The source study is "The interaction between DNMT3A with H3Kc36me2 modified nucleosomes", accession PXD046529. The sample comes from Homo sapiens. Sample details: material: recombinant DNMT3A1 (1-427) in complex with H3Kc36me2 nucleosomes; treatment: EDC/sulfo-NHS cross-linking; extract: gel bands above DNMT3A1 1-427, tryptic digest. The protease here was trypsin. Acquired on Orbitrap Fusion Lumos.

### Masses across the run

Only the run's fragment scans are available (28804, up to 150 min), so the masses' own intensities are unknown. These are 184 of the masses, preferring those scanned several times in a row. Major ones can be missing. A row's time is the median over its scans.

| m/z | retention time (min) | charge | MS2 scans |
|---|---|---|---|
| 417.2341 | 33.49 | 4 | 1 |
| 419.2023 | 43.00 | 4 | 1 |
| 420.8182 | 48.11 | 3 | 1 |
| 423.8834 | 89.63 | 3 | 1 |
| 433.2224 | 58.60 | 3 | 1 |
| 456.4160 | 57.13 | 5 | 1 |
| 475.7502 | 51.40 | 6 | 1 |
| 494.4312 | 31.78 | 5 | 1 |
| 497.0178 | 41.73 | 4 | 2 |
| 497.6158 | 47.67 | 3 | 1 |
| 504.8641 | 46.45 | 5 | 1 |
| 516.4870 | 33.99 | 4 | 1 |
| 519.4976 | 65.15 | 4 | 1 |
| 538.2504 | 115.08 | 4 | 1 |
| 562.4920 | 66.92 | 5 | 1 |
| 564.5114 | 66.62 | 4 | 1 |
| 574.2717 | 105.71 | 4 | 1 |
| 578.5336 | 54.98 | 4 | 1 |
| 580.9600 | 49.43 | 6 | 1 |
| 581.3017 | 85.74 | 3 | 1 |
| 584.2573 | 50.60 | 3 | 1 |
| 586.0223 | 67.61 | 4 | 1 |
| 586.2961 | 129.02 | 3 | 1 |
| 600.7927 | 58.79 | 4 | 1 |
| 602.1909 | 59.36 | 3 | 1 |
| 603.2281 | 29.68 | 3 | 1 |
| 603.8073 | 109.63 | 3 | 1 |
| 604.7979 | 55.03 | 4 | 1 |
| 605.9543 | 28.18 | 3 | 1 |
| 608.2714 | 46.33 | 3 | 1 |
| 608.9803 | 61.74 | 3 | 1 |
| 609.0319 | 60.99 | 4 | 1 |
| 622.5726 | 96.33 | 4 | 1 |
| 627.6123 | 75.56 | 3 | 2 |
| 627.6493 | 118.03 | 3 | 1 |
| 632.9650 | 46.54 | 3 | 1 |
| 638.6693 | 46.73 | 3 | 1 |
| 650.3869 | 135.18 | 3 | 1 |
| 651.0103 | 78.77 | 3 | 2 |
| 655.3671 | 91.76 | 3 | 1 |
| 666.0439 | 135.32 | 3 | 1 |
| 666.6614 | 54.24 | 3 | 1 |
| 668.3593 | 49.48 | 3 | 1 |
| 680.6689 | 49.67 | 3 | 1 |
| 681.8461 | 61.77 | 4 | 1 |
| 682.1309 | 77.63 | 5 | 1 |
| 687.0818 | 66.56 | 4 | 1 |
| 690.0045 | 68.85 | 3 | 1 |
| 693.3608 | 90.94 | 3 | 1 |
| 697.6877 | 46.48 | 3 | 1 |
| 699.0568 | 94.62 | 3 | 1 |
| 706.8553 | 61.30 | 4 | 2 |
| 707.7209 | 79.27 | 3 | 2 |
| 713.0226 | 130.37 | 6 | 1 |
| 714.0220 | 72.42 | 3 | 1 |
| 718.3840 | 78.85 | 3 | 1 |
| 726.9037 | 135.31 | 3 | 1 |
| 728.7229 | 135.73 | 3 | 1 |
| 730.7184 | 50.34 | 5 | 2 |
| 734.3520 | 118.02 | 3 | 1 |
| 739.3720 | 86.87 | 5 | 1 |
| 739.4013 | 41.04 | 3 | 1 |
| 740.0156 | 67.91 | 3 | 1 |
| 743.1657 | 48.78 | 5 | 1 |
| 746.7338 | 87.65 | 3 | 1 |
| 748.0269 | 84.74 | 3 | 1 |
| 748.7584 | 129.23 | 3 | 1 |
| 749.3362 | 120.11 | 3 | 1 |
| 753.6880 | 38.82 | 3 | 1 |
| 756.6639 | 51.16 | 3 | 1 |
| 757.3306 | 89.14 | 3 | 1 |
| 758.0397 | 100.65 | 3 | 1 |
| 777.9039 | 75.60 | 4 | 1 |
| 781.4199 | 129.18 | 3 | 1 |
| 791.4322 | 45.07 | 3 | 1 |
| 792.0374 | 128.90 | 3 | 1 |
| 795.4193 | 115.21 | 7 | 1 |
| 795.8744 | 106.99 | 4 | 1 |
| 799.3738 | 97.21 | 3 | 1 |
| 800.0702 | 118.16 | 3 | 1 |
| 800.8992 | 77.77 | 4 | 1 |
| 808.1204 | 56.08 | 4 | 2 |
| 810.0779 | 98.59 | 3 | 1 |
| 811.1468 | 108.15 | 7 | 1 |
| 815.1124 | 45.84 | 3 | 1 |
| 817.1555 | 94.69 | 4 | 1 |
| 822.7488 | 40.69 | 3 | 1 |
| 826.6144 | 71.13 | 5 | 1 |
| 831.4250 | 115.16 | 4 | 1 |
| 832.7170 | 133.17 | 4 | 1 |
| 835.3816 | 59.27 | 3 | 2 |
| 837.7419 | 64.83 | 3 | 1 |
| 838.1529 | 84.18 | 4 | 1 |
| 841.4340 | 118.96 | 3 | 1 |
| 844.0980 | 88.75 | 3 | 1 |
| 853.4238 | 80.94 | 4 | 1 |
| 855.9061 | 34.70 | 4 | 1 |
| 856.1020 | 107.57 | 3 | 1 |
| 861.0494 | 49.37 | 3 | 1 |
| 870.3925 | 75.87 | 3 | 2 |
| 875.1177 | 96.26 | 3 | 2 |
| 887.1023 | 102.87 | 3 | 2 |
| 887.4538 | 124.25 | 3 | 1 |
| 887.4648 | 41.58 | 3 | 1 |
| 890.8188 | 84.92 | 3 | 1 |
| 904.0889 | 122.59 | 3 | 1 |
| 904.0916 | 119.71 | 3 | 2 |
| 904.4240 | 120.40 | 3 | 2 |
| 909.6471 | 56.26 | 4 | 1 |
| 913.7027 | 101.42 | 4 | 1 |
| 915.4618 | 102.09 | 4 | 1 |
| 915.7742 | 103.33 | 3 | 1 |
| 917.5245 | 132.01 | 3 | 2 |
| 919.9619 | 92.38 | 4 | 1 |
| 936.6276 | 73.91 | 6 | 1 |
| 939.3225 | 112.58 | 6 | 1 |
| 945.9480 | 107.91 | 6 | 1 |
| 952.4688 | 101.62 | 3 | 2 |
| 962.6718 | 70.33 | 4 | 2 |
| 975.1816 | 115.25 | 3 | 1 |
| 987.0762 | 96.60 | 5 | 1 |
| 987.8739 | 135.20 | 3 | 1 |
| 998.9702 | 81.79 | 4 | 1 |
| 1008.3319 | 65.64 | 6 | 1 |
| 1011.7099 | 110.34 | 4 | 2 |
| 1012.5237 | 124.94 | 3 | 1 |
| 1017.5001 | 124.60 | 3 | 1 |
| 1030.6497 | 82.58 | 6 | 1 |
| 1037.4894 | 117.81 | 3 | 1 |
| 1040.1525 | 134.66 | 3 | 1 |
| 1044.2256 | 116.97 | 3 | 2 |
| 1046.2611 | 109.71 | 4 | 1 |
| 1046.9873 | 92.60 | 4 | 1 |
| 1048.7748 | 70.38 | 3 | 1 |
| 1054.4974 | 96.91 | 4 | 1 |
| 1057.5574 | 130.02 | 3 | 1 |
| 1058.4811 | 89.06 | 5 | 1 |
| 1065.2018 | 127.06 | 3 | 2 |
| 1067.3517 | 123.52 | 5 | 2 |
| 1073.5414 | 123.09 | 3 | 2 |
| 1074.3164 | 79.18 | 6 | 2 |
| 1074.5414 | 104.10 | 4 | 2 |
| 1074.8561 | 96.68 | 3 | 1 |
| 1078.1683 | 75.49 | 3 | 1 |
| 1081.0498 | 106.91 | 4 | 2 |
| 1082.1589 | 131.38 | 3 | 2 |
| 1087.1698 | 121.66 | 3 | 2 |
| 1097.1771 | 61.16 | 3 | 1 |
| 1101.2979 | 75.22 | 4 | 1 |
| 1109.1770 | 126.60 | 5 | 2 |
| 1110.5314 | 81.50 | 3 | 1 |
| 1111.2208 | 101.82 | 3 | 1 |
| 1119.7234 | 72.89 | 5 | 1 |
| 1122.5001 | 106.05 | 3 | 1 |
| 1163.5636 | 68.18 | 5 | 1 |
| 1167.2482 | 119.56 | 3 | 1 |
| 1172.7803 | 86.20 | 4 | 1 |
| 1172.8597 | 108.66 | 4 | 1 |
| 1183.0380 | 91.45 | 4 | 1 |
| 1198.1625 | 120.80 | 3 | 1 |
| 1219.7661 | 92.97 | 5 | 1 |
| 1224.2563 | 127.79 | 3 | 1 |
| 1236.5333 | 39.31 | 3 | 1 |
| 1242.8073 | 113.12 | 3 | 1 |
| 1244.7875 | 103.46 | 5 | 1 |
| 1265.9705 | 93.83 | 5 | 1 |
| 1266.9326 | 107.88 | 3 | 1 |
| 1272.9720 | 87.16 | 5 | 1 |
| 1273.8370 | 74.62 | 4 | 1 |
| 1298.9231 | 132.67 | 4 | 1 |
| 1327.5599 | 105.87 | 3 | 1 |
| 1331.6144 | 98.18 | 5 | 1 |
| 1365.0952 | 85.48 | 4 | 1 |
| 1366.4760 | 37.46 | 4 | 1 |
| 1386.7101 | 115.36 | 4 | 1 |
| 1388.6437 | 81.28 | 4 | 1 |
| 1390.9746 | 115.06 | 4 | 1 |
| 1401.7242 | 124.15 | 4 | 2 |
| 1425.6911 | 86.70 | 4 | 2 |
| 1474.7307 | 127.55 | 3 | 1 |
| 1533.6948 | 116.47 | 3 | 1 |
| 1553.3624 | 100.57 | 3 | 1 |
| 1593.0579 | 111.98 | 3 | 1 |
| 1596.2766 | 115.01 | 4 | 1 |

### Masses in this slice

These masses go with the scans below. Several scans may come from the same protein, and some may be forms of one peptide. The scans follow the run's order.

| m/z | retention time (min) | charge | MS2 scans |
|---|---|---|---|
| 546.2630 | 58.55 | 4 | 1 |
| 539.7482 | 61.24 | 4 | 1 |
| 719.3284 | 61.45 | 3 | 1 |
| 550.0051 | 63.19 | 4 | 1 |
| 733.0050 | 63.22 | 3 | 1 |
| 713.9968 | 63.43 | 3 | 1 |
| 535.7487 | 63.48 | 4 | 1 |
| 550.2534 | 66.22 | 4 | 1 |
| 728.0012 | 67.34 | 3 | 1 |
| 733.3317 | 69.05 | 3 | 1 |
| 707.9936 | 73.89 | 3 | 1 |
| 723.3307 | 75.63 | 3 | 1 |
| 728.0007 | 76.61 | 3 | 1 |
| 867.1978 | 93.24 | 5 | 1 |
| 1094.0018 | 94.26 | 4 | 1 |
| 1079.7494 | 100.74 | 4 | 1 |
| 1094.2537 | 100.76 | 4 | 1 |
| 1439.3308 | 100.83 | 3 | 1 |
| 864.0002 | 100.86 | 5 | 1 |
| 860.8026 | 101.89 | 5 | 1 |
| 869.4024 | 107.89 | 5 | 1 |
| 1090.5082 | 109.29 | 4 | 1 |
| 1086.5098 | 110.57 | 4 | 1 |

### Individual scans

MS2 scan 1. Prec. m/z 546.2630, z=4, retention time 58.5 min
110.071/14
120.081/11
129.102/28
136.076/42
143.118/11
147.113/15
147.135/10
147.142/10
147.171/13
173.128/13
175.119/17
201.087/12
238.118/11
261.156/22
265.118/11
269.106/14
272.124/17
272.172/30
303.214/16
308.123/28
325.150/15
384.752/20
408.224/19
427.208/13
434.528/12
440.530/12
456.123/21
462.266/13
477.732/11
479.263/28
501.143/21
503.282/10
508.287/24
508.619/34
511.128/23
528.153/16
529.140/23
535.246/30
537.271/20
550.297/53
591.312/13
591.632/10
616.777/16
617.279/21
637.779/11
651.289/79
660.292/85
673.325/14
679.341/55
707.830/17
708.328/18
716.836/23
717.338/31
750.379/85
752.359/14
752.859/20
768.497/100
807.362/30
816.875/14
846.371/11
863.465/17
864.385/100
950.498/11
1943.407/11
Assigned peaks: 750.379: y7, 660.292: b11(2+), 651.289: b11-H2O(2+), 679.341: y6, 550.297: y5, 136.076: imm Y, 717.338: b12(2+) 13C, 535.246: b9(2+), 479.263: y4, 129.102: y1-H2O, 716.836: b12(2+), 261.156: y2, 617.279: b10(2+) 13C, 752.859: b13(2+) 13C, 408.224: y3, 708.328: b12-NH3(2+), 707.830: b12-H2O(2+), 272.124: AEA internal, 863.465: y8, 616.777: b10(2+), 147.113: y1, 269.106: HM internal, 752.359: b13(2+), 816.875: b14(2+), 110.071: imm H, 427.208: b7(2+), 201.087: AE internal, 440.530: b11(3+), 477.732: b8(2+), 950.498: y9, 120.081: imm F
Peptide call: NK[Trimethyl]HMNADTDYSIAEAAFNK [moderate]

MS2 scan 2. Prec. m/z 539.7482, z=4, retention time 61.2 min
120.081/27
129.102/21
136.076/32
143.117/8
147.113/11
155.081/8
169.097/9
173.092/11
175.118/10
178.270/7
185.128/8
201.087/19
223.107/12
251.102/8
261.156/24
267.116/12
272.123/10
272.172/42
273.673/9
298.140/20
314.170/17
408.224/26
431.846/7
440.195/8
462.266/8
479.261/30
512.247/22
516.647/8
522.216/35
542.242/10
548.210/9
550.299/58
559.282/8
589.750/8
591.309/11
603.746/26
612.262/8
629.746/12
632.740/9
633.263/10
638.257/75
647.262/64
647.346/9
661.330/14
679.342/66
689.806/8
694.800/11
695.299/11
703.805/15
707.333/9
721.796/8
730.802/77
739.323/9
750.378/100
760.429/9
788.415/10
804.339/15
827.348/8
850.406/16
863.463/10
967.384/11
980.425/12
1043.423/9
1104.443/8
Assigned peaks: 750.378: y7, 638.257: b11-H2O(2+), 679.342: y6, 647.262: b11(2+), 550.299: y5, 522.216: b9(2+), 136.076: imm Y, 479.261: y4, 120.081: imm F, 408.224: y3, 603.746: b10(2+), 261.156: y2, 129.102: y1-H2O, 201.087: AE internal, 314.170: IAE internal, 703.805: b12(2+), 661.330: y6-H2O, 223.107: YS-CO internal, 695.299: b6-NH3, 147.113: y1, 694.800: b12-H2O(2+), 173.092: AE-CO internal, 863.463: y8, 272.123: AEA internal, 1043.423: b9, 739.323: b13(2+), 185.128: IA internal, 827.348: b7, 251.102: YS internal, 431.846: b11(3+)
Peptide call: NKHM[Oxidation]NADTDYSIAEAAFNK [very high]

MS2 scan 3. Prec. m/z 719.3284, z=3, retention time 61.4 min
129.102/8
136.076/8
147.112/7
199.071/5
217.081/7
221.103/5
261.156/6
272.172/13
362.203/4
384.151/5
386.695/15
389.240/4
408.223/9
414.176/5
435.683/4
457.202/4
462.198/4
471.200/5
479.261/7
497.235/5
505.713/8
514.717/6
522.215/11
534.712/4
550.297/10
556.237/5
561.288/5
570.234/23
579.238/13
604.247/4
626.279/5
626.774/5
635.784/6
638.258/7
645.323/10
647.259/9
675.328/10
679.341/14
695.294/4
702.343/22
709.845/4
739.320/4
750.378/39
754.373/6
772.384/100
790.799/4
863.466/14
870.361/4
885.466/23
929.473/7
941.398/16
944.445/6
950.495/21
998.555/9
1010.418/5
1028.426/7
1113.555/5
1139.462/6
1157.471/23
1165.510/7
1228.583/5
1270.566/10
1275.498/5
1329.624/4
The same neutral mass as scan 2, at another charge and at about the same time. The peaks in common include scan 2's y1, y2, y3, y4, y5, y6, y7 and y8.
Assigned peaks: 750.378: y7, 950.495: y9, 863.466: y8, 679.341: y6, 522.215: b9(2+), 550.297: y5, 647.259: b11(2+), 408.223: y3, 129.102: y1-H2O, 136.076: imm Y, 638.258: b11-H2O(2+), 147.112: y1, 479.261: y4, 261.156: y2, 1113.555: y10, 414.176: b7(2+), 1228.583: y11, 1275.498: b11-H2O, 695.294: b6-NH3, 739.320: b13(2+), 1329.624: y12
Peptide call: NKHM[Oxidation]NADTDYSIAEAAFNK [very high]

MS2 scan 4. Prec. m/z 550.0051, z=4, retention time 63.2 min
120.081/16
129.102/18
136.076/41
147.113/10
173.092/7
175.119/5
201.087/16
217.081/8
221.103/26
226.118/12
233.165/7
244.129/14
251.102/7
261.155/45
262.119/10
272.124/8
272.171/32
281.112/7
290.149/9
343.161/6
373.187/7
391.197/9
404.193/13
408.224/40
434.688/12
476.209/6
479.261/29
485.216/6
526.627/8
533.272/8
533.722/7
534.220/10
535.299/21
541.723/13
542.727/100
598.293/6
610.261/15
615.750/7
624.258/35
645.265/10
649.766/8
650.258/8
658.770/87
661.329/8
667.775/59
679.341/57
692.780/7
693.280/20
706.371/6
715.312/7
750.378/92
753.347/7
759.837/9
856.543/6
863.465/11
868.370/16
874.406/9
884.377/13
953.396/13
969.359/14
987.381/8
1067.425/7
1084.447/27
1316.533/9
Assigned peaks: 542.727: b9(2+), 750.378: y7, 658.770: b11-H2O(2+), 667.775: b11(2+), 679.341: y6, 261.155: y2, 136.076: imm Y, 408.224: y3, 624.258: b10(2+), 479.261: y4, 1084.447: b9, 129.102: y1-H2O, 201.087: AE internal, 868.370: b7, 120.081: imm F, 244.129: y2-NH3, 404.193: AAFN internal, 434.688: b7(2+), 226.118: b2-NH3, 863.465: y8, 534.220: b9-NH3(2+), 147.113: y1, 262.119: FN internal, 290.149: AAF internal, 1316.533: b11-H2O, 391.197: y3-NH3, 759.837: b13(2+), 661.329: y6-H2O, 272.124: AEA internal, 533.272: y5-NH3, 217.081: DT internal, 715.312: b12-H2O(2+), 753.347: b6, 615.750: b10-NH3(2+), 1067.425: b9-NH3, 173.092: AE-CO internal, 533.722: b9-H2O(2+), 251.102: YS internal, 485.216: b8(2+), 476.209: b8-H2O(2+), 343.161: AEAA internal
Peptide call: NKH[Carbamidomethyl]MNADTDYSIAEAAFNK [very low] / NK[Carbamidomethyl]HMNADTDYSIAEAAFNK [very low] / NKHM[Carbamidomethyl]NADTDYSIAEAAFNK [very low] / [Carbamidomethyl]-NKHMNADTDYSIAEAAFNK [very low]
The peaks do not settle the modification site.

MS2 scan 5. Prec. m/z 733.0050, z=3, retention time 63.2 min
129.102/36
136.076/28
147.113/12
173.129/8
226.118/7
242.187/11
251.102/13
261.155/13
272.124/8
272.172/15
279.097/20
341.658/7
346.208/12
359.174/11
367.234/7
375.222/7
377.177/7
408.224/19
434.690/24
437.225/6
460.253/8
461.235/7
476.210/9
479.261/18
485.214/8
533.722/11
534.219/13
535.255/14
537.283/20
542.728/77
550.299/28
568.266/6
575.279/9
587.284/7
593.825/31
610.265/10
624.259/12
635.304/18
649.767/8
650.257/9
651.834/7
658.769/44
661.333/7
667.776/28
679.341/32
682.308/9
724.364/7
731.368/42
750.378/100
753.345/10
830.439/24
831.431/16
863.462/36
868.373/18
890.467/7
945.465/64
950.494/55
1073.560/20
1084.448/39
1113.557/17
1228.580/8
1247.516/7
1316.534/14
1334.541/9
Assigned peaks: 750.378: y7, 542.728: b9(2+), 950.494: y9, 658.769: b11-H2O(2+), 1084.448: b9, 129.102: y1-H2O, 863.462: y8, 679.341: y6, 550.299: y5, 136.076: imm Y, 667.776: b11(2+), 434.690: b7(2+), 279.097: DY internal, 408.224: y3, 479.261: y4, 868.373: b7, 1113.557: y10, 272.172: a2, 1316.534: b11-H2O, 261.155: y2, 534.219: b9-NH3(2+), 251.102: YS internal, 624.259: b10(2+), 147.113: y1, 533.722: b9-H2O(2+), 753.345: b6, 682.308: b5, 476.210: b8-H2O(2+), 1334.541: b11, 1228.580: y11, 485.214: b8(2+), 272.124: AEA internal, 377.177: b6(2+), 341.658: b5(2+), 1247.516: b10, 661.333: y6-H2O, 568.266: b4, 437.225: b3
Peptide call: [Carbamidomethyl]-NKHMNADTDYSIAEAAFNK [very low] / NKH[Carbamidomethyl]MNADTDYSIAEAAFNK [very low] / NK[Carbamidomethyl]HMNADTDYSIAEAAFNK [very low]
The peaks do not settle the modification site.

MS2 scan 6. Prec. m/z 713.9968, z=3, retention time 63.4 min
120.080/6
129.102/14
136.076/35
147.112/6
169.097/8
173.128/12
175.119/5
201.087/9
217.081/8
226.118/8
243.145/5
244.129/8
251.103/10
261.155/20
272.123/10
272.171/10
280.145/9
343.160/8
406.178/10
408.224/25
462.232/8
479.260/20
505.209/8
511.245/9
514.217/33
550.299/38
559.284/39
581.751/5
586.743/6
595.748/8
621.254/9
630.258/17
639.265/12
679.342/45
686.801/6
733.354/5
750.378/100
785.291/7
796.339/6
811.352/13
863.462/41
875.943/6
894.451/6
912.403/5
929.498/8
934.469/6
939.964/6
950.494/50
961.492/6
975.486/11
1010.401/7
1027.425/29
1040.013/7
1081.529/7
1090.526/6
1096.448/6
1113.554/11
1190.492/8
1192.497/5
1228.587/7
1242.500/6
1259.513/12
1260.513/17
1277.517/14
Against scan 3, the neutral mass is about 15.99 Da lighter. Recurring here: scan 3's y4, y5, y6, y7, y8, y9, y10 and y11. Moved by the same mass, divided by the ion's charge: that scan's b7(2+) to 406.178, b9(2+) to 514.217, b11(2+) to 639.265.
Assigned peaks: 750.378: y7, 950.494: y9, 679.342: y6, 863.462: y8, 550.299: y5, 136.076: imm Y, 514.217: b9(2+), 1027.425: b9, 408.224: y3, 479.260: y4, 261.155: y2, 1260.513: b11-H2O 13C, 630.258: b11-H2O(2+), 129.102: y1-H2O, 1277.517: b11, 811.352: b7, 1259.513: b11-H2O, 639.265: b11(2+), 1113.554: y10, 272.123: AEA internal, 251.103: YS internal, 406.178: b7(2+), 511.245: b4, 201.087: AE internal, 244.129: y2-NH3, 595.748: b10(2+), 343.160: AEAA internal, 1190.492: b10, 226.118: b2-NH3, 505.209: b9-H2O(2+), 217.081: DT internal, 462.232: y4-NH3, 1228.587: y11, 1010.401: b9-NH3, 147.112: y1, 120.080: imm F, 686.801: b12-H2O(2+), 586.743: b10-H2O(2+), 733.354: y7-NH3, 243.145: b2, 912.403: b8
Peptide call: NKHMNADTDYSIAEAAFNK [very high]

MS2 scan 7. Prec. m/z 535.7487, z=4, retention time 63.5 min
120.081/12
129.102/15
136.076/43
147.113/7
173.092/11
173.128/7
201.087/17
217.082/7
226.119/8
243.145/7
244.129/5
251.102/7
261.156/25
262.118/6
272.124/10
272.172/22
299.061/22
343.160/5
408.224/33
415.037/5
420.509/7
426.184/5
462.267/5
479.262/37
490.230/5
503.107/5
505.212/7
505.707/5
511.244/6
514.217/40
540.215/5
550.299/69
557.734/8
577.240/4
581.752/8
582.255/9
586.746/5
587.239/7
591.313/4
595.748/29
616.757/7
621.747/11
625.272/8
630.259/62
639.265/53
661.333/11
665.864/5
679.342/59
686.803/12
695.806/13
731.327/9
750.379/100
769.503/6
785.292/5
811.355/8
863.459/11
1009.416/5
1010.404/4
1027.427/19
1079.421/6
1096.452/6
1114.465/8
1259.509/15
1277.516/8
Same neutral mass as scan 6, at another charge and at about the same time. Shared peaks include that scan's y1, y2, y3, y4, y5, y6, y7 and y8.
Assigned peaks: 750.379: y7, 550.299: y5, 630.259: b11-H2O(2+), 679.342: y6, 639.265: b11(2+), 136.076: imm Y, 514.217: b9(2+), 479.262: y4, 408.224: y3, 595.748: b10(2+), 261.156: y2, 1027.427: b9, 201.087: AE internal, 129.102: y1-H2O, 1259.509: b11-H2O, 695.806: b12(2+), 686.803: b12-H2O(2+), 120.081: imm F, 173.092: AE-CO internal, 863.459: y8, 661.333: y6-H2O, 272.124: AEA internal, 731.327: b13(2+), 226.119: b2-NH3, 811.355: b7, 1277.516: b11, 217.082: DT internal, 251.102: YS internal, 243.145: b2, 147.113: y1, 505.212: b9-H2O(2+), 587.239: b10-NH3(2+), 511.244: b4, 262.118: FN internal, 244.129: y2-NH3, 343.160: AEAA internal, 505.707: b9-NH3(2+), 1009.416: b9-H2O, 586.746: b10-H2O(2+), 1010.404: b9-NH3
Peptide call: NKHMNADTDYSIAEAAFNK [very high]

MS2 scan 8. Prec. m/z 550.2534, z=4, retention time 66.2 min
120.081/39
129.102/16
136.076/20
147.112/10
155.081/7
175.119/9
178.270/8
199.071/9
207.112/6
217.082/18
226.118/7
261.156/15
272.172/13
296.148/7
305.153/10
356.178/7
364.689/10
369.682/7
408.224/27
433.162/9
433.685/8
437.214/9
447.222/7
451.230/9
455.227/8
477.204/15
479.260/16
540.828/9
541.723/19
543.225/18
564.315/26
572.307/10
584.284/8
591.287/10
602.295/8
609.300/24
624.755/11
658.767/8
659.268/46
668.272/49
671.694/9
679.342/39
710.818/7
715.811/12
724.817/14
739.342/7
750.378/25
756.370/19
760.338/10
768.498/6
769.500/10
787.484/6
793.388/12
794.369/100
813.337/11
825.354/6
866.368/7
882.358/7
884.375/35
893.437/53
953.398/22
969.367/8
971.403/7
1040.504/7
Assigned peaks: 668.272: b11(2+), 659.268: b11-H2O(2+), 120.081: imm F, 679.342: y6, 408.224: y3, 750.378: y7, 136.076: imm Y, 543.225: b9(2+), 129.102: y1-H2O, 479.260: y4, 261.156: y2, 724.817: b12(2+), 715.811: b12-H2O(2+), 624.755: b10(2+), 760.338: b13(2+), 147.112: y1
Peptide call: [Acetyl]-NKHM[Oxidation]NADTDYSIAEAAFNK [very low]

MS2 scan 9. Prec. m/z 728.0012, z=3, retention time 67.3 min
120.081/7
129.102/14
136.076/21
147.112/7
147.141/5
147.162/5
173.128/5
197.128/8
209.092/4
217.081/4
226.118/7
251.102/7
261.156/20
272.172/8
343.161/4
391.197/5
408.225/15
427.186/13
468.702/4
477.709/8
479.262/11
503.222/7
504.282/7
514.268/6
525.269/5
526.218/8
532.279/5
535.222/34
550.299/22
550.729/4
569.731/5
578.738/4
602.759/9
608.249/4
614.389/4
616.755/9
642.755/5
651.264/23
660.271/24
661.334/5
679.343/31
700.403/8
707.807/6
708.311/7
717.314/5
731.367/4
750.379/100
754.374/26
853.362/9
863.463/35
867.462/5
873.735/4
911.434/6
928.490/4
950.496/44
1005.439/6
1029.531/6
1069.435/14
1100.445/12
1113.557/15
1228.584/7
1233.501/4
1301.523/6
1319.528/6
Relative to scan 2, the neutral mass is about 26.02 Da heavier. The peaks in common include scan 2's y1, y2, y3, y4, y5, y6, y7 and y8. Shifted by that mass, divided by the ion's charge: that scan's b7 to 853.362, b9 to 1069.435, b9(2+) to 535.222, b10(2+) to 616.755, b11(2+) to 660.271.
Assigned peaks: 750.379: y7, 950.496: y9, 863.463: y8, 535.222: b9(2+), 679.343: y6, 660.271: b11(2+), 651.264: b11-H2O(2+), 550.299: y5, 136.076: imm Y, 261.156: y2, 408.225: y3, 1113.557: y10, 129.102: y1-H2O, 1069.435: b9, 427.186: b7(2+), 479.262: y4, 616.755: b10(2+), 853.362: b7, 526.218: b9-H2O(2+), 477.709: b8(2+), 708.311: b12-H2O(2+) 13C, 147.112: y1, 1228.584: y11, 120.081: imm F, 251.102: YS internal, 1319.528: b11, 1301.523: b11-H2O, 1005.439: b9-CH4SO, 707.807: b12-H2O(2+), 391.197: y3-NH3, 661.334: y6-H2O, 217.081: DT internal, 468.702: b8-H2O(2+), 343.161: AEAA internal
Peptide call: [Delta:H(2)C(2)]-NKHM[Oxidation]NADTDYSIAEAAFNK [moderate]

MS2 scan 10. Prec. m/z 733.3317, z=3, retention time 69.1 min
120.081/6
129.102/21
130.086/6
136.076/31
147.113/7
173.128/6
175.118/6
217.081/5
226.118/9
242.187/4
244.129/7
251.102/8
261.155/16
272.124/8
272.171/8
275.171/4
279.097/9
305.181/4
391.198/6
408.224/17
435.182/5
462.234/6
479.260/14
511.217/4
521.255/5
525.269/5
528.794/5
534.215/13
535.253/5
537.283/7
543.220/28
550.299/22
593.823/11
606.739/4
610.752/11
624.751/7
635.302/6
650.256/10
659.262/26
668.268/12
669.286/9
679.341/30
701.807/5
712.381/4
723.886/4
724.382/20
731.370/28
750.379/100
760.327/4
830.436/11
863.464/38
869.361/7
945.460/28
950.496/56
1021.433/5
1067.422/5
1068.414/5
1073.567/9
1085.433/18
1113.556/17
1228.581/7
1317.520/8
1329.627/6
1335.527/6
Against scan 2, this peptide measures about 42.01 Da heavier. Shared peaks include that scan's y1, y2, y3, y4, y5, y6, y7 and y8. Moved by the same mass, divided by the ion's charge: that scan's b7 to 869.361, b9 to 1085.433, b9(2+) to 543.220, b10(2+) to 624.751, b11(2+) to 668.268.
Assigned peaks: 750.379: y7, 950.496: y9, 863.464: y8, 136.076: imm Y, 679.341: y6, 543.220: b9(2+), 659.262: b11-H2O(2+), 550.299: y5, 129.102: y1-H2O, 1085.433: b9, 408.224: y3, 1113.556: y10, 261.155: y2, 479.260: y4, 534.215: b9-H2O(2+), 668.268: b11(2+), 279.097: DY internal, 1317.520: b11-H2O, 272.124: AEA internal, 251.102: YS internal, 147.113: y1, 869.361: b7, 1228.581: y11, 244.129: y2-NH3, 624.751: b10(2+), 1335.527: b11, 391.198: y3-NH3, 130.086: y1-NH3, 462.234: y4-NH3, 1329.627: y12, 120.081: imm F, 217.081: DT internal, 1068.414: b9-NH3, 1067.422: b9-H2O, 1021.433: b9-CH4SO, 435.182: b7(2+), 760.327: b13(2+)
Peptide call: NK[Acetyl]HM[Oxidation]NADTDYSIAEAAFNK [low] / [Acetyl]-NKHM[Oxidation]NADTDYSIAEAAFNK [very low]
The peaks do not settle the modification site.

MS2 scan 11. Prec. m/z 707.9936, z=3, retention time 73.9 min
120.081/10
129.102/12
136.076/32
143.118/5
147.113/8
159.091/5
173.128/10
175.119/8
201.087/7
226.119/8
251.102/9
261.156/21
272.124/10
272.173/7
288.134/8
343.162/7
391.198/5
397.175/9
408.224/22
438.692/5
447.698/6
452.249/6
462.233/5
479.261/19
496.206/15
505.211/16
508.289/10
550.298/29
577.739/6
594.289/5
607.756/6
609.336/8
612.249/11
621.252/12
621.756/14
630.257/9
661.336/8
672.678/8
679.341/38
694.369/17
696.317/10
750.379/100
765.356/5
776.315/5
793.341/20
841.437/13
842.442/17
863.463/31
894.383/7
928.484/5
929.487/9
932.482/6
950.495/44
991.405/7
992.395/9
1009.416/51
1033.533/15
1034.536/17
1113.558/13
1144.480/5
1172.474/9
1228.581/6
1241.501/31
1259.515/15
Relative to scan 7, this peptide measures about 18.01 Da lighter. The peaks in common include scan 7's y1, y2, y3, y4, y5, y6, y7 and y8. Shifted by that mass, divided by the ion's charge: that scan's b7 to 793.341, b9 to 1009.416, b9(2+) to 505.211, b11 to 1259.515, b11(2+) to 630.257.
Assigned peaks: 750.379: y7, 1009.416: b9, 950.495: y9, 679.341: y6, 136.076: imm Y, 1241.501: b11-H2O, 863.463: y8, 550.298: y5, 408.224: y3, 261.156: y2, 793.341: b7, 479.261: y4, 505.211: b9(2+), 496.206: b9-H2O(2+), 1259.515: b11, 621.756: b11-H2O(2+) 13C, 1113.558: y10, 621.252: b11-H2O(2+), 129.102: y1-H2O, 120.081: imm F, 272.124: AEA internal, 1172.474: b10, 397.175: b7(2+), 251.102: YS internal, 630.257: b11(2+), 992.395: b9-NH3, 147.113: y1, 226.119: b2-NH3, 661.336: y6-H2O, 894.383: b8, 991.405: b9-H2O, 343.162: AEAA internal, 201.087: AE internal, 932.482: y9-H2O, 1228.581: y11, 447.698: b8(2+), 577.739: b10-H2O(2+), 776.315: b7-NH3, 438.692: b8-H2O(2+), 462.233: y4-NH3, 1144.480: a10, 391.198: y3-NH3
Peptide call: NKHMNAD[Dehydrated]TDYSIAEAAFNK [high]

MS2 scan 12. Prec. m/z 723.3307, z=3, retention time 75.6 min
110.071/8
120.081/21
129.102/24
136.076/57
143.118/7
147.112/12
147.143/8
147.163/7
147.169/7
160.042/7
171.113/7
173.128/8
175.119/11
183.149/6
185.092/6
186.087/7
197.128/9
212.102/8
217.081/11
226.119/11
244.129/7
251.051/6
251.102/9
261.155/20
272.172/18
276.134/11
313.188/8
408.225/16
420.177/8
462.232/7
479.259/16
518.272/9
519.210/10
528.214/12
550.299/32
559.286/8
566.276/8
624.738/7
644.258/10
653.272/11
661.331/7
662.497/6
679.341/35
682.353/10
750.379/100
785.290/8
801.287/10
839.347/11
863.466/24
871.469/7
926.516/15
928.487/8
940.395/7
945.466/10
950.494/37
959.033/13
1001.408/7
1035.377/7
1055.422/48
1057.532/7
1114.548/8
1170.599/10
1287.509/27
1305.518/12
Against scan 6, the neutral mass is about 28.00 Da heavier. Recurring here: scan 6's y2, y3, y4, y5, y6, y7, y8 and y9. Moved by the same mass, divided by the ion's charge: that scan's b7 to 839.347, b7(2+) to 420.177, b8 to 940.395, b9 to 1055.422, b9(2+) to 528.214.
Assigned peaks: 750.379: y7, 136.076: b2(2+), 1055.422: b9, 950.494: y9, 679.341: y6, 550.299: y5, 1287.509: b11-H2O, 863.466: y8, 129.102: y1-H2O, 120.081: imm F, 261.155: y2, 408.225: y3, 479.259: y4, 528.214: b9(2+), 147.112: y1, 1305.518: b11, 839.347: b7, 217.081: DT internal, 644.258: b11-H2O(2+), 519.210: b9-H2O(2+), 251.102: YS internal, 110.071: imm H, 420.177: b7(2+), 244.129: y2-NH3, 186.087: NA internal, 661.331: y6-H2O, 462.232: y4-NH3, 940.395: b8
Peptide call: NK[Formyl]HMNADTDYSIAEAAFNK [moderate] / [Formyl]-NKHMNADTDYSIAEAAFNK [very low]
The peaks do not settle the modification site.

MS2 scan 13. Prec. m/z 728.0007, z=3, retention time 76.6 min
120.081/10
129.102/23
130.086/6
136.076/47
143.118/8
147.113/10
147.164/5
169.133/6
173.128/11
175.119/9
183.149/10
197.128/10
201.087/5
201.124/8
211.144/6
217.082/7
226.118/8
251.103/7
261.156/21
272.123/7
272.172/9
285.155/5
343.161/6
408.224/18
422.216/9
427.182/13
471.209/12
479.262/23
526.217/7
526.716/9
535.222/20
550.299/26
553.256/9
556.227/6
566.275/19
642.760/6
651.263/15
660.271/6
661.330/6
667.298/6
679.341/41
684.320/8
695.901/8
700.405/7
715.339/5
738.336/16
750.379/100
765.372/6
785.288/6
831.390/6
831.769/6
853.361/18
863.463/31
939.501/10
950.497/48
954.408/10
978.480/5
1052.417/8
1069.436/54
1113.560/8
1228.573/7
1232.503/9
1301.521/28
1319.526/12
Relative to scan 6, the neutral mass is about 42.01 Da heavier. Recurring here: that scan's y3, y4, y5, y6, y7, y8, y9 and y10. Moved by the same mass, divided by the ion's charge: scan 6's b2 to 285.155, b4 to 553.256, b7 to 853.361, b7(2+) to 427.182, b8 to 954.408.
Assigned peaks: 750.379: y7, 1069.436: b9, 950.497: y9, 136.076: imm Y, 679.341: y6, 863.463: y8, 1301.521: b11-H2O, 550.299: y5, 479.262: y4, 129.102: y1-H2O, 261.156: y2, 535.222: b9(2+), 408.224: y3, 853.361: b7, 738.336: b6, 651.263: b11-H2O(2+), 427.182: b7(2+), 1319.526: b11, 173.128: SI-CO internal, 120.081: imm F, 147.113: y1, 954.408: b8, 526.716: b9-H2O(2+) 13C, 1232.503: b10, 422.216: b3, 553.256: b4, 1113.560: y10, 201.124: SI internal, 143.118: imm K(ac), 1052.417: b9-NH3, 251.103: YS internal, 526.217: b9-H2O(2+), 217.082: DT internal, 272.123: AEA internal, 660.271: b11(2+), 130.086: y1-NH3, 661.330: y6-H2O, 343.161: AEAA internal, 667.298: b5, 285.155: b2, 201.087: AE internal
Peptide call: NK[Acetyl]HMNADTDYSIAEAAFNK [moderate] / [Acetyl]-NKHMNADTDYSIAEAAFNK [very low]
The peaks do not settle the modification site.

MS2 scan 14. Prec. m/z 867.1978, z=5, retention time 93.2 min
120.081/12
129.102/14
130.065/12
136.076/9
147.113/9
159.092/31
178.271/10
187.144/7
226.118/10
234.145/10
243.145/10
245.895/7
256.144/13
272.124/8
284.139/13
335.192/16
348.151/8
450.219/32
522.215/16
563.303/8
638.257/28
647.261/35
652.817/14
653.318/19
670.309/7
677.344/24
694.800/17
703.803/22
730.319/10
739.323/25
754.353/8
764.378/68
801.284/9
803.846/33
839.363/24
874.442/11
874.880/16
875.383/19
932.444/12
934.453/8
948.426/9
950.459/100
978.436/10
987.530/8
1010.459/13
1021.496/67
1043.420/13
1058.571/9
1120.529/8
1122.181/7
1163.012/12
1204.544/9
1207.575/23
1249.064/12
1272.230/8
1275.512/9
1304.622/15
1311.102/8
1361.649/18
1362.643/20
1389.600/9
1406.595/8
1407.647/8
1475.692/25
Against scan 2, the neutral mass is about 2175.99 Da heavier. The peaks in common include that scan's b9, b9(2+), b11(2+), b12(2+), b13(2+) and y1.
Assigned peaks: 950.459: y8, 764.378: y7, 1021.496: y9, 647.261: b11(2+), 803.846: b14(2+), 450.219: y4, 638.257: b11-H2O(2+), 1475.692: y13, 739.323: b13(2+), 677.344: y6, 839.363: b15(2+), 1207.575: y10, 703.803: b12(2+), 1362.643: y12 13C, 875.383: b16(2+) 13C, 653.318: y11(2+) 13C, 1361.649: y12, 694.800: b12-H2O(2+), 522.215: b9(2+), 874.880: b16(2+), 335.192: y3, 1304.622: y11, 652.817: y11(2+), 129.102: y1-H2O, 256.144: PW-CO internal, 1043.420: b9, 284.139: PW internal, 932.444: y8-H2O, 120.081: imm F, 234.145: y2, 226.118: b2-NH3, 243.145: b2, 730.319: b13-H2O(2+), 147.113: y1, 136.076: imm Y, 1275.512: b11-H2O, 1406.595: b12, 563.303: y5, 348.151: b6-NH3(2+), 272.124: AEA internal
Peptide call: NKHM[Oxidation]NADTDYSIAEAAFNKGETAM[Oxidation]TINGPWAWSNIDTSK [very high]

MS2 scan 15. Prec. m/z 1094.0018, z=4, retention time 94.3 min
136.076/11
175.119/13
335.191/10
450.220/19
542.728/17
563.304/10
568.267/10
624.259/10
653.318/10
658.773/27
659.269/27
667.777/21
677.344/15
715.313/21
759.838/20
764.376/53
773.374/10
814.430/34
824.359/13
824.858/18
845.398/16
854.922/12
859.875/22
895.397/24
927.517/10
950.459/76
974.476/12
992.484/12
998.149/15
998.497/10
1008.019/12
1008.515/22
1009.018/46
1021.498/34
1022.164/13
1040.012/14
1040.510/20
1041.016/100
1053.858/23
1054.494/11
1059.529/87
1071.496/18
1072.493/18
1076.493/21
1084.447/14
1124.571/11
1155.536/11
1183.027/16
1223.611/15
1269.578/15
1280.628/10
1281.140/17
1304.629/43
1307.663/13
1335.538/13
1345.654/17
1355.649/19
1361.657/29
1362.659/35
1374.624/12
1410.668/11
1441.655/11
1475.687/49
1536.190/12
Assigned peaks: 950.459: y8, 764.376: y7, 1475.687: y13, 1304.629: y11, 1362.659: y12 13C, 1021.498: y9, 1361.657: y12, 659.269: b11-NH3(2+), 658.773: b11-H2O(2+), 895.397: b16(2+), 859.875: b15(2+), 667.777: b11(2+), 715.313: b12-H2O(2+), 759.838: b13(2+), 450.220: y4, 824.858: b14(2+) 13C, 542.728: b9(2+), 1183.027: b21(2+), 677.344: y6, 1084.447: b9, 824.359: b14(2+), 136.076: imm Y, 568.267: b4, 624.259: b10(2+), 335.191: y3, 563.304: y5
Peptide call: NK[Carbamidomethyl]HMNADTDYSIAEAAFNKGETAM[Oxidation]TINGPWAWSNIDTSK [low] / NKH[Carbamidomethyl]MNADTDYSIAEAAFNKGETAM[Oxidation]TINGPWAWSNIDTSK [very low] / NKHM[Carbamidomethyl]NADTDYSIAEAAFNKGETAM[Oxidation]TINGPWAWSNIDTSK [very low] / [Carbamidomethyl]-NKHMNADTDYSIAEAAFNKGETAM[Oxidation]TINGPWAWSNIDTSK [very low]
The peaks do not settle the modification site.

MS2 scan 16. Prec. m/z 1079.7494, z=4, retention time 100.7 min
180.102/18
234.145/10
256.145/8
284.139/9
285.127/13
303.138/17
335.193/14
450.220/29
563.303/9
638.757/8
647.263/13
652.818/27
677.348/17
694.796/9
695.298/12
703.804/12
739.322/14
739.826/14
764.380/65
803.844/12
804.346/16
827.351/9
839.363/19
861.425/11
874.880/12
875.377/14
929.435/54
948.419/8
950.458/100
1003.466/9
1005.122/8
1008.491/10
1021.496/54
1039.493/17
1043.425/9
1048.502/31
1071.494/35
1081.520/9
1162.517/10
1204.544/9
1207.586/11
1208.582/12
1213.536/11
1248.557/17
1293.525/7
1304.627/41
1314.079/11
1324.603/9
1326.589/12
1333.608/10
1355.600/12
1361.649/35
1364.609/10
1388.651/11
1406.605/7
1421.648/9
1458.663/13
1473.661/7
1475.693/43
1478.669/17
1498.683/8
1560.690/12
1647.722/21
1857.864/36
Against scan 14, this peptide measures about 15.98 Da lighter. Recurring here: scan 14's y7, y8, y9, y10, y11, y11(2+), y12 and y13.
Assigned peaks: 950.458: y8, 764.380: y7, 1021.496: y9, 1475.693: y13, 1304.627: y11, 1361.649: y12, 450.220: y4, 652.818: y11(2+), 839.363: b15(2+), 1248.557: b23(2+), 677.348: y6, 804.346: b14(2+) 13C, 739.826: b13(2+) 13C, 875.377: b16(2+) 13C, 335.193: y3, 739.322: b13(2+), 647.263: b11(2+), 1458.663: y13-NH3, 803.844: b14(2+), 1355.600: b25-H2O(2+), 695.298: b6-NH3, 1208.582: y10 13C, 703.804: b12(2+), 874.880: b16(2+), 1207.586: y10, 1314.079: b24(2+), 1162.517: b21(2+), 1364.609: b25(2+), 1008.491: y28(3+), 234.145: y2, 694.796: b12-H2O(2+), 827.351: b7, 284.139: PW internal, 563.303: y5, 1043.425: b9, 256.145: PW-CO internal, 948.419: b17(2+), 1293.525: b11, 1406.605: b12
Peptide call: NKHM[Oxidation]NADTDYSIAEAAFNKGETAMTINGPWAWSNIDTSK [very high]

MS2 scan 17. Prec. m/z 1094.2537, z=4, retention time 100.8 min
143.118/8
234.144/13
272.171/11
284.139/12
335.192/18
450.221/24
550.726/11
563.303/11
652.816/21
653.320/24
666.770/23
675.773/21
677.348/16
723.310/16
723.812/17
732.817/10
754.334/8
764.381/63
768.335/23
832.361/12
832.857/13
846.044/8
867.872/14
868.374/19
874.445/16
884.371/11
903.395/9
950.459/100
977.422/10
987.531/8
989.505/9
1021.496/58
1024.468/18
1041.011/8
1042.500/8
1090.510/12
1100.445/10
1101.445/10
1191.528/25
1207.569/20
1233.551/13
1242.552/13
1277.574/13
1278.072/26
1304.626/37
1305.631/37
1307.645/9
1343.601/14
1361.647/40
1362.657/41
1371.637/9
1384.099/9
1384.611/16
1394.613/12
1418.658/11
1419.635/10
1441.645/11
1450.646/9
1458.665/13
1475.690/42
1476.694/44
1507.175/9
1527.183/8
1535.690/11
Against scan 14, the neutral mass is about 42.03 Da heavier. The peaks in common include scan 14's y7, y8, y9, y10, y11, y11(2+), y12 and y13.
Assigned peaks: 950.459: y8, 764.381: y7, 1021.496: y9, 1476.694: y13 13C, 1475.690: y13, 1362.657: y12 13C, 1361.647: y12, 1305.631: y11 13C, 1304.626: y11, 1278.072: b23(2+) 13C, 1191.528: b21(2+), 653.320: y11(2+) 13C, 450.221: y4, 768.335: b13(2+), 652.816: y11(2+), 1207.569: y10, 868.374: b15(2+), 335.192: y3, 723.812: b12-H2O(2+), 677.348: y6, 1384.611: b25-H2O(2+), 234.144: y2, 1233.551: b22-NH3(2+), 832.857: b14(2+), 1277.574: b23(2+), 1458.665: y13-NH3, 284.139: PW internal, 563.303: y5, 1441.645: b26-NH3(2+), 1535.690: b28(2+), 732.817: b12(2+), 1101.445: b9, 977.422: b17(2+), 1507.175: b27(2+), 1527.183: b28-NH3(2+)
Peptide call: NK[Carboxymethyl]HM[Oxidation]NADTDYSIAEAAFNKGETAMTINGPWAWSNIDTSK [moderate]

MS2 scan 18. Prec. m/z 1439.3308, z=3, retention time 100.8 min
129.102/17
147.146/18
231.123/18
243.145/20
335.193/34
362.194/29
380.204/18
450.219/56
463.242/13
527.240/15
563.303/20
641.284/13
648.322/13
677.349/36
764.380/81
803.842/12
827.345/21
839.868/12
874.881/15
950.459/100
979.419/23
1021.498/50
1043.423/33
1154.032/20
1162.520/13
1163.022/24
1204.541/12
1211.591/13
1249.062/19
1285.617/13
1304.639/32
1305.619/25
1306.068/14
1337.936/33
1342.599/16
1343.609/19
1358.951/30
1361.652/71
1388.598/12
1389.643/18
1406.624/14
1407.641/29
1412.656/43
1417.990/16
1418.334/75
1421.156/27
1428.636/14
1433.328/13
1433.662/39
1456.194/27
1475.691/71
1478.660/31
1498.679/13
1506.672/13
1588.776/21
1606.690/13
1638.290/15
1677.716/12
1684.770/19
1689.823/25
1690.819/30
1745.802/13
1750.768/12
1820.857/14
Same neutral mass as scan 16, in a different charge state and at about the same time. Shared peaks include scan 16's y5, y6, y7, y8, y9, y11, y12 and y13.
Assigned peaks: 950.459: y8, 764.380: y7, 1418.334: prec-CH4SO(3+) 13C, 1475.691: y13, 1361.652: y12, 450.219: y4, 1021.498: y9, 1433.662: prec-NH3(3+), 677.349: y6, 335.193: y3, 1043.423: b9, 1304.639: y11, 1690.819: y15 13C, 362.194: b3-H2O, 1421.156: b26(2+), 1689.823: y15, 1163.022: b21(2+) 13C, 979.419: b9-CH4SO, 1588.776: y14, 827.345: b7, 243.145: b2, 563.303: y5, 1343.609: b12-CH4SO 13C, 380.204: b3, 129.102: y1-H2O, 1417.990: prec-CH4SO(3+), 1342.599: b12-CH4SO, 874.881: b16(2+), 527.240: b4, 1820.857: y16, 1162.520: b21(2+), 641.284: b5, 1433.328: prec-H2O(3+), 648.322: b6-CH4SO, 1506.672: b28(2+), 463.242: b4-CH4SO, 1606.690: b14, 803.842: b14(2+), 1204.541: b22-NH3(2+), 1677.716: b15, 1388.598: b12-H2O
Peptide call: NKHM[Oxidation]NADTDYSIAEAAFNKGETAMTINGPWAWSNIDTSK [very high]

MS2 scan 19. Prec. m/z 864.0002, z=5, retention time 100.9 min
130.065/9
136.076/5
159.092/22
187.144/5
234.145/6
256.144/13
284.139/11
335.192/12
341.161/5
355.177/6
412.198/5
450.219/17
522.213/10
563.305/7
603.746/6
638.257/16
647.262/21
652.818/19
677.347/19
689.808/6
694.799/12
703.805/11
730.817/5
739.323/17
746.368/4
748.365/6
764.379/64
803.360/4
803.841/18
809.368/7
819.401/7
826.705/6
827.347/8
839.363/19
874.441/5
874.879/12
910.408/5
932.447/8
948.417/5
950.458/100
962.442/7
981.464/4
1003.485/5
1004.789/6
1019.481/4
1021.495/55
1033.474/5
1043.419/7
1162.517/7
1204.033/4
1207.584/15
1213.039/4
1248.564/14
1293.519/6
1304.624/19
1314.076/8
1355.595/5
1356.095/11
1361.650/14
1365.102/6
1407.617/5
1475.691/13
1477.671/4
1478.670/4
Same neutral mass as scan 16, at another charge and at about the same time. Shared peaks include scan 16's y7, y8, y9, y10, y11, y11(2+), y12 and y13.
Assigned peaks: 950.458: y8, 764.379: y7, 1021.495: y9, 159.092: y3-H2O(2+), 647.262: b11(2+), 839.363: b15(2+), 1304.624: y11, 677.347: y6, 652.818: y11(2+), 803.841: b14(2+), 739.323: b13(2+), 450.219: y4, 638.257: b11-H2O(2+), 1207.584: y10, 1248.564: b23(2+), 1361.650: y12, 256.144: PW-CO internal, 1475.691: y13, 694.799: b12-H2O(2+), 335.192: y3, 874.879: b16(2+), 703.805: b12(2+), 1356.095: b25-NH3(2+), 284.139: PW internal, 522.213: b9(2+), 932.447: y8-H2O, 1314.076: b24(2+), 827.347: b7, 1043.419: b9, 1162.517: b21(2+), 563.305: y5, 234.145: y2, 355.177: PWA internal, 603.746: b10(2+), 1004.789: b28(3+), 1293.519: b11, 136.076: imm Y, 1355.595: b25-H2O(2+), 1003.485: y9-H2O, 948.417: b17(2+), 730.817: b13-NH3(2+), 412.198: GPWA internal, 341.161: GPW internal, 1213.039: b22(2+), 1204.033: b22-H2O(2+), 746.368: y7-H2O
Peptide call: NKHM[Oxidation]NADTDYSIAEAAFNKGETAMTINGPWAWSNIDTSK [very high]

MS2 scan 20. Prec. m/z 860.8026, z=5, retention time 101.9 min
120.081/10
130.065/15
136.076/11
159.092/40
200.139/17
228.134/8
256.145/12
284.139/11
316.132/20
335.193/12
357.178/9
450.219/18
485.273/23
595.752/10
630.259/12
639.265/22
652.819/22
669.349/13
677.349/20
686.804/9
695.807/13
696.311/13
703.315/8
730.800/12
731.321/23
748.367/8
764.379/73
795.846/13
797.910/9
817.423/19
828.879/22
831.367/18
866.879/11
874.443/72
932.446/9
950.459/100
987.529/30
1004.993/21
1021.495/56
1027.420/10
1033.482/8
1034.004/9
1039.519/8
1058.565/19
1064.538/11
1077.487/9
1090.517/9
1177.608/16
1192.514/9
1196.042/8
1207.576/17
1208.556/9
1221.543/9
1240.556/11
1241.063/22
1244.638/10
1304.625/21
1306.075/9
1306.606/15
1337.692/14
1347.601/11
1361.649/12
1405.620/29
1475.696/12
Relative to scan 19, this peptide measures about 15.99 Da lighter. Recurring here: scan 19's y7, y8, y9, y10, y11, y11(2+), y12 and y13. Shifted by that mass, divided by the ion's charge: that scan's b9 to 1027.420, b10(2+) to 595.752, b11(2+) to 639.265, b12(2+) to 695.807, b13(2+) to 731.321.
Assigned peaks: 950.459: y8, 764.379: y7, 1021.495: y9, 159.092: y3-H2O(2+), 731.321: b13(2+), 652.819: y11(2+), 639.265: b11(2+), 1241.063: b23(2+) 13C, 1304.625: y11, 677.349: y6, 831.367: b15(2+), 450.219: y4, 200.139: IN-CO internal, 1207.576: y10, 696.311: b12(2+) 13C, 695.807: b12(2+), 795.846: b14(2+), 1475.696: y13, 630.259: b11-H2O(2+), 256.145: PW-CO internal, 335.193: y3, 1361.649: y12, 866.879: b16(2+), 1240.556: b23(2+), 284.139: PW internal, 136.076: imm Y, 1347.601: b25-H2O(2+), 595.752: b10(2+), 120.081: imm F, 1027.420: b9, 686.804: b12-H2O(2+), 1306.075: b24(2+), 1208.556: b33(3+), 932.446: y8-H2O, 228.134: IN internal, 1196.042: b22-H2O(2+)
Peptide call: NKHMNADTDYSIAEAAFNKGETAMTINGPWAWSNIDTSK [very high]

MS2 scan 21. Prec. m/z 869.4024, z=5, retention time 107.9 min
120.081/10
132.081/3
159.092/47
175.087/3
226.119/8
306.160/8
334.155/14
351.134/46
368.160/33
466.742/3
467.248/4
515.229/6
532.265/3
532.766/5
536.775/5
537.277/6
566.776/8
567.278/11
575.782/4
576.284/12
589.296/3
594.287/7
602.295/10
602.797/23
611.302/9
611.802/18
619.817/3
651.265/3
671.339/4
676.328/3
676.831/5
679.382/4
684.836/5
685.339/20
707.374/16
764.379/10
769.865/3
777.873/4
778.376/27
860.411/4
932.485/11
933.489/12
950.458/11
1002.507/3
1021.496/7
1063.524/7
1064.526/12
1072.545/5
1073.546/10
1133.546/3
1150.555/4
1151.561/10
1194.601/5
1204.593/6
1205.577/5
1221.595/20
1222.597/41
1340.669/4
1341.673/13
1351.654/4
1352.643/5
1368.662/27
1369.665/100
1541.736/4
Assigned peaks: 159.092: y3-H2O(2+), 950.458: y8, 120.081: imm F, 764.379: y7, 226.119: b2-NH3, 1021.496: y9
Peptide call: NKHMNADTDYSIAEAAFNK[Acetyl]GETAMTINGPWAWSNIDTSK as its M+1 isotope [very low] / NK[Acetyl]HMNADTDYSIAEAAFNKGETAMTINGPWAWSNIDTSK as its M+1 isotope [very low] / [Acetyl]-NKHMNADTDYSIAEAAFNKGETAMTINGPWAWSNIDTSK as its M+1 isotope [very low]
The peaks do not settle the modification site.

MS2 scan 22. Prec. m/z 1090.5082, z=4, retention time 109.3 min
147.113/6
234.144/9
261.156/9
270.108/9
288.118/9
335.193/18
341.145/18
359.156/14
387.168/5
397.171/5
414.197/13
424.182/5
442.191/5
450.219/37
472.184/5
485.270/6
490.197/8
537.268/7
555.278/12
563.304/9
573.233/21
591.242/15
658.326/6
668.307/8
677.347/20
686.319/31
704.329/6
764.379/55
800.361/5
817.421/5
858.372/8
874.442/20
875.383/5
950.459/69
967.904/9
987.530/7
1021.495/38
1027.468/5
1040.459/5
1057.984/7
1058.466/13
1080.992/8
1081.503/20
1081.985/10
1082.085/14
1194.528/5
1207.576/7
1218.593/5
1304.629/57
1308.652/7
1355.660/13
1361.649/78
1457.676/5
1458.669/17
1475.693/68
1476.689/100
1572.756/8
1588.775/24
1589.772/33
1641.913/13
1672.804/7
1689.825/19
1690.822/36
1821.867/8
Assigned peaks: 1476.689: y13 13C, 1361.649: y12, 950.459: y8, 1475.693: y13, 1304.629: y11, 764.379: y7, 1021.495: y9, 450.219: y4, 1690.822: y15 13C, 1589.772: y14 13C, 1588.775: y14, 677.347: y6, 1689.825: y15, 335.193: y3, 1458.669: y13-NH3, 359.156: GETA internal, 1355.660: y25(2+), 1081.985: b19-NH3(2+), 563.304: y5, 270.108: ADT-H2O internal, 234.144: y2, 288.118: ADT internal, 1672.804: y15-NH3, 1207.576: y10, 147.113: y1, 1457.676: y13-H2O
Peptide call: NK[Acetyl]HM[Oxidation]NADTDYSIAEAAFNKGETAMTINGPWAWSNIDTSK as its M+1 isotope [low] / NKHM[Oxidation]NADTDYSIAEAAFNK[Acetyl]GETAMTINGPWAWSNIDTSK as its M+1 isotope [very low] / NKHMNADTDYSIAEAAFNK[Acetyl]GETAM[Oxidation]TINGPWAWSNIDTSK as its M+1 isotope [very low] / [Acetyl]-NKHM[Oxidation]NADTDYSIAEAAFNKGETAMTINGPWAWSNIDTSK as its M+1 isotope [very low]
The peaks do not settle the modification site.

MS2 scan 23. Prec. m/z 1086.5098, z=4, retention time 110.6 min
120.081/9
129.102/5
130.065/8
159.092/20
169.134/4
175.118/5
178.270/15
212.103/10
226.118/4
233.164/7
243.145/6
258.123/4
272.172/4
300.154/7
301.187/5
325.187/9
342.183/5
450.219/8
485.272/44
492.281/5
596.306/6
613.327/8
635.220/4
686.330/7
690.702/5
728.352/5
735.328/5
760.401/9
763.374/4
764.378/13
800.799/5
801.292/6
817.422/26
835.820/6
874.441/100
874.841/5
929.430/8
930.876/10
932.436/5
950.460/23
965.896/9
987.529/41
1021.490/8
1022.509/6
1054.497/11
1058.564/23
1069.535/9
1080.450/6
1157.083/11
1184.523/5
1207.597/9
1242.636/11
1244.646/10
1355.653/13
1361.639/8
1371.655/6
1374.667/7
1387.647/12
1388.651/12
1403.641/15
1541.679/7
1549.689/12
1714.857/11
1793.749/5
Assigned peaks: 950.460: y8, 159.092: y3-H2O(2+), 764.378: y7, 120.081: imm F, 1207.597: y10, 1361.639: y12, 450.219: y4, 1021.490: y9, 1022.509: y28(3+), 243.145: b2, 129.102: y1-H2O, 932.436: y8-H2O, 226.118: b2-NH3
Peptide call: NKHMNADTDYSIAEAAFNK[Acetyl]GETAMTINGPWAWSNIDTSK as its M+1 isotope [low] / NK[Acetyl]HMNADTDYSIAEAAFNKGETAMTINGPWAWSNIDTSK as its M+1 isotope [very low]
The peaks do not settle the modification site.

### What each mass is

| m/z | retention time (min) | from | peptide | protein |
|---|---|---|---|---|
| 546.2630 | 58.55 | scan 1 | NK[Trimethyl]HMNADTDYSIAEAAFNK (uncertain) | malE, if the peptide is right |
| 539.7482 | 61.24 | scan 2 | NKHM[Oxidation]NADTDYSIAEAAFNK | malE |
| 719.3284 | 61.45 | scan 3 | NKHM[Oxidation]NADTDYSIAEAAFNK | malE |
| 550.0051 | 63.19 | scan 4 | NKH[Carbamidomethyl]MNADTDYSIAEAAFNK (only a guess) | malE, if the peptide is right |
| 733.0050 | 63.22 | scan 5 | [Carbamidomethyl]-NKHMNADTDYSIAEAAFNK (only a guess) | malE, if the peptide is right |
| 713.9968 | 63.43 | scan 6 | NKHMNADTDYSIAEAAFNK | malE |
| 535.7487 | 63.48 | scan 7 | NKHMNADTDYSIAEAAFNK | malE |
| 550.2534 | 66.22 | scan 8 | [Acetyl]-NKHM[Oxidation]NADTDYSIAEAAFNK (only a guess) | malE, if the peptide is right |
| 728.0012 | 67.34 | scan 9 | [Delta:H(2)C(2)]-NKHM[Oxidation]NADTDYSIAEAAFNK (uncertain) | malE, if the peptide is right |
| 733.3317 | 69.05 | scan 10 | NK[Acetyl]HM[Oxidation]NADTDYSIAEAAFNK (uncertain) | malE, if the peptide is right |
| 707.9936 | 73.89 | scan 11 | NKHMNAD[Dehydrated]TDYSIAEAAFNK | malE |
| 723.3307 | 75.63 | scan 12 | NK[Formyl]HMNADTDYSIAEAAFNK (site uncertain) | malE |
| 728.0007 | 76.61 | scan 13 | NK[Acetyl]HMNADTDYSIAEAAFNK (site uncertain) | malE |
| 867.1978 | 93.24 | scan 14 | NKHM[Oxidation]NADTDYSIAEAAFNKGETAM[Oxidation]TINGPWAWSNIDTSK | malE |
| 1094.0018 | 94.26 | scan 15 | NK[Carbamidomethyl]HMNADTDYSIAEAAFNKGETAM[Oxidation]TINGPWAWSNIDTSK (only a guess) | malE, if the peptide is right |
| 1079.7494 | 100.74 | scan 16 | NKHM[Oxidation]NADTDYSIAEAAFNKGETAMTINGPWAWSNIDTSK | malE |
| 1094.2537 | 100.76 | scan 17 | NK[Carboxymethyl]HM[Oxidation]NADTDYSIAEAAFNKGETAMTINGPWAWSNIDTSK (uncertain) | malE, if the peptide is right |
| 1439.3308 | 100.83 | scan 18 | NKHM[Oxidation]NADTDYSIAEAAFNKGETAMTINGPWAWSNIDTSK | malE |
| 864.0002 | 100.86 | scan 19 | NKHM[Oxidation]NADTDYSIAEAAFNKGETAMTINGPWAWSNIDTSK | malE |
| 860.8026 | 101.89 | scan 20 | NKHMNADTDYSIAEAAFNKGETAMTINGPWAWSNIDTSK | malE |
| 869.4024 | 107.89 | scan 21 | NKHMNADTDYSIAEAAFNK[Acetyl]GETAMTINGPWAWSNIDTSK as its M+1 isotope (only a guess) | malE, if the peptide is right |
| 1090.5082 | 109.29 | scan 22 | NK[Acetyl]HM[Oxidation]NADTDYSIAEAAFNKGETAMTINGPWAWSNIDTSK as its M+1 isotope (only a guess) | malE, if the peptide is right |
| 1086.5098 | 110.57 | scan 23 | NKHMNADTDYSIAEAAFNK[Acetyl]GETAMTINGPWAWSNIDTSK as its M+1 isotope (uncertain) | malE, if the peptide is right |

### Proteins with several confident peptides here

- Scans 2, 3, 6, 7, 11, 12, 13, 14, 16, 18, 19 and 20: 2 peptides of Maltose/maltodextrin-binding periplasmic protein (malE, P0AEX9, Escherichia coli). These scans cover residues 227-265 of its 396 residues. Scans 1, 4, 5, 8, 9, 10, 15, 17, 21, 22 and 23 may belong here too.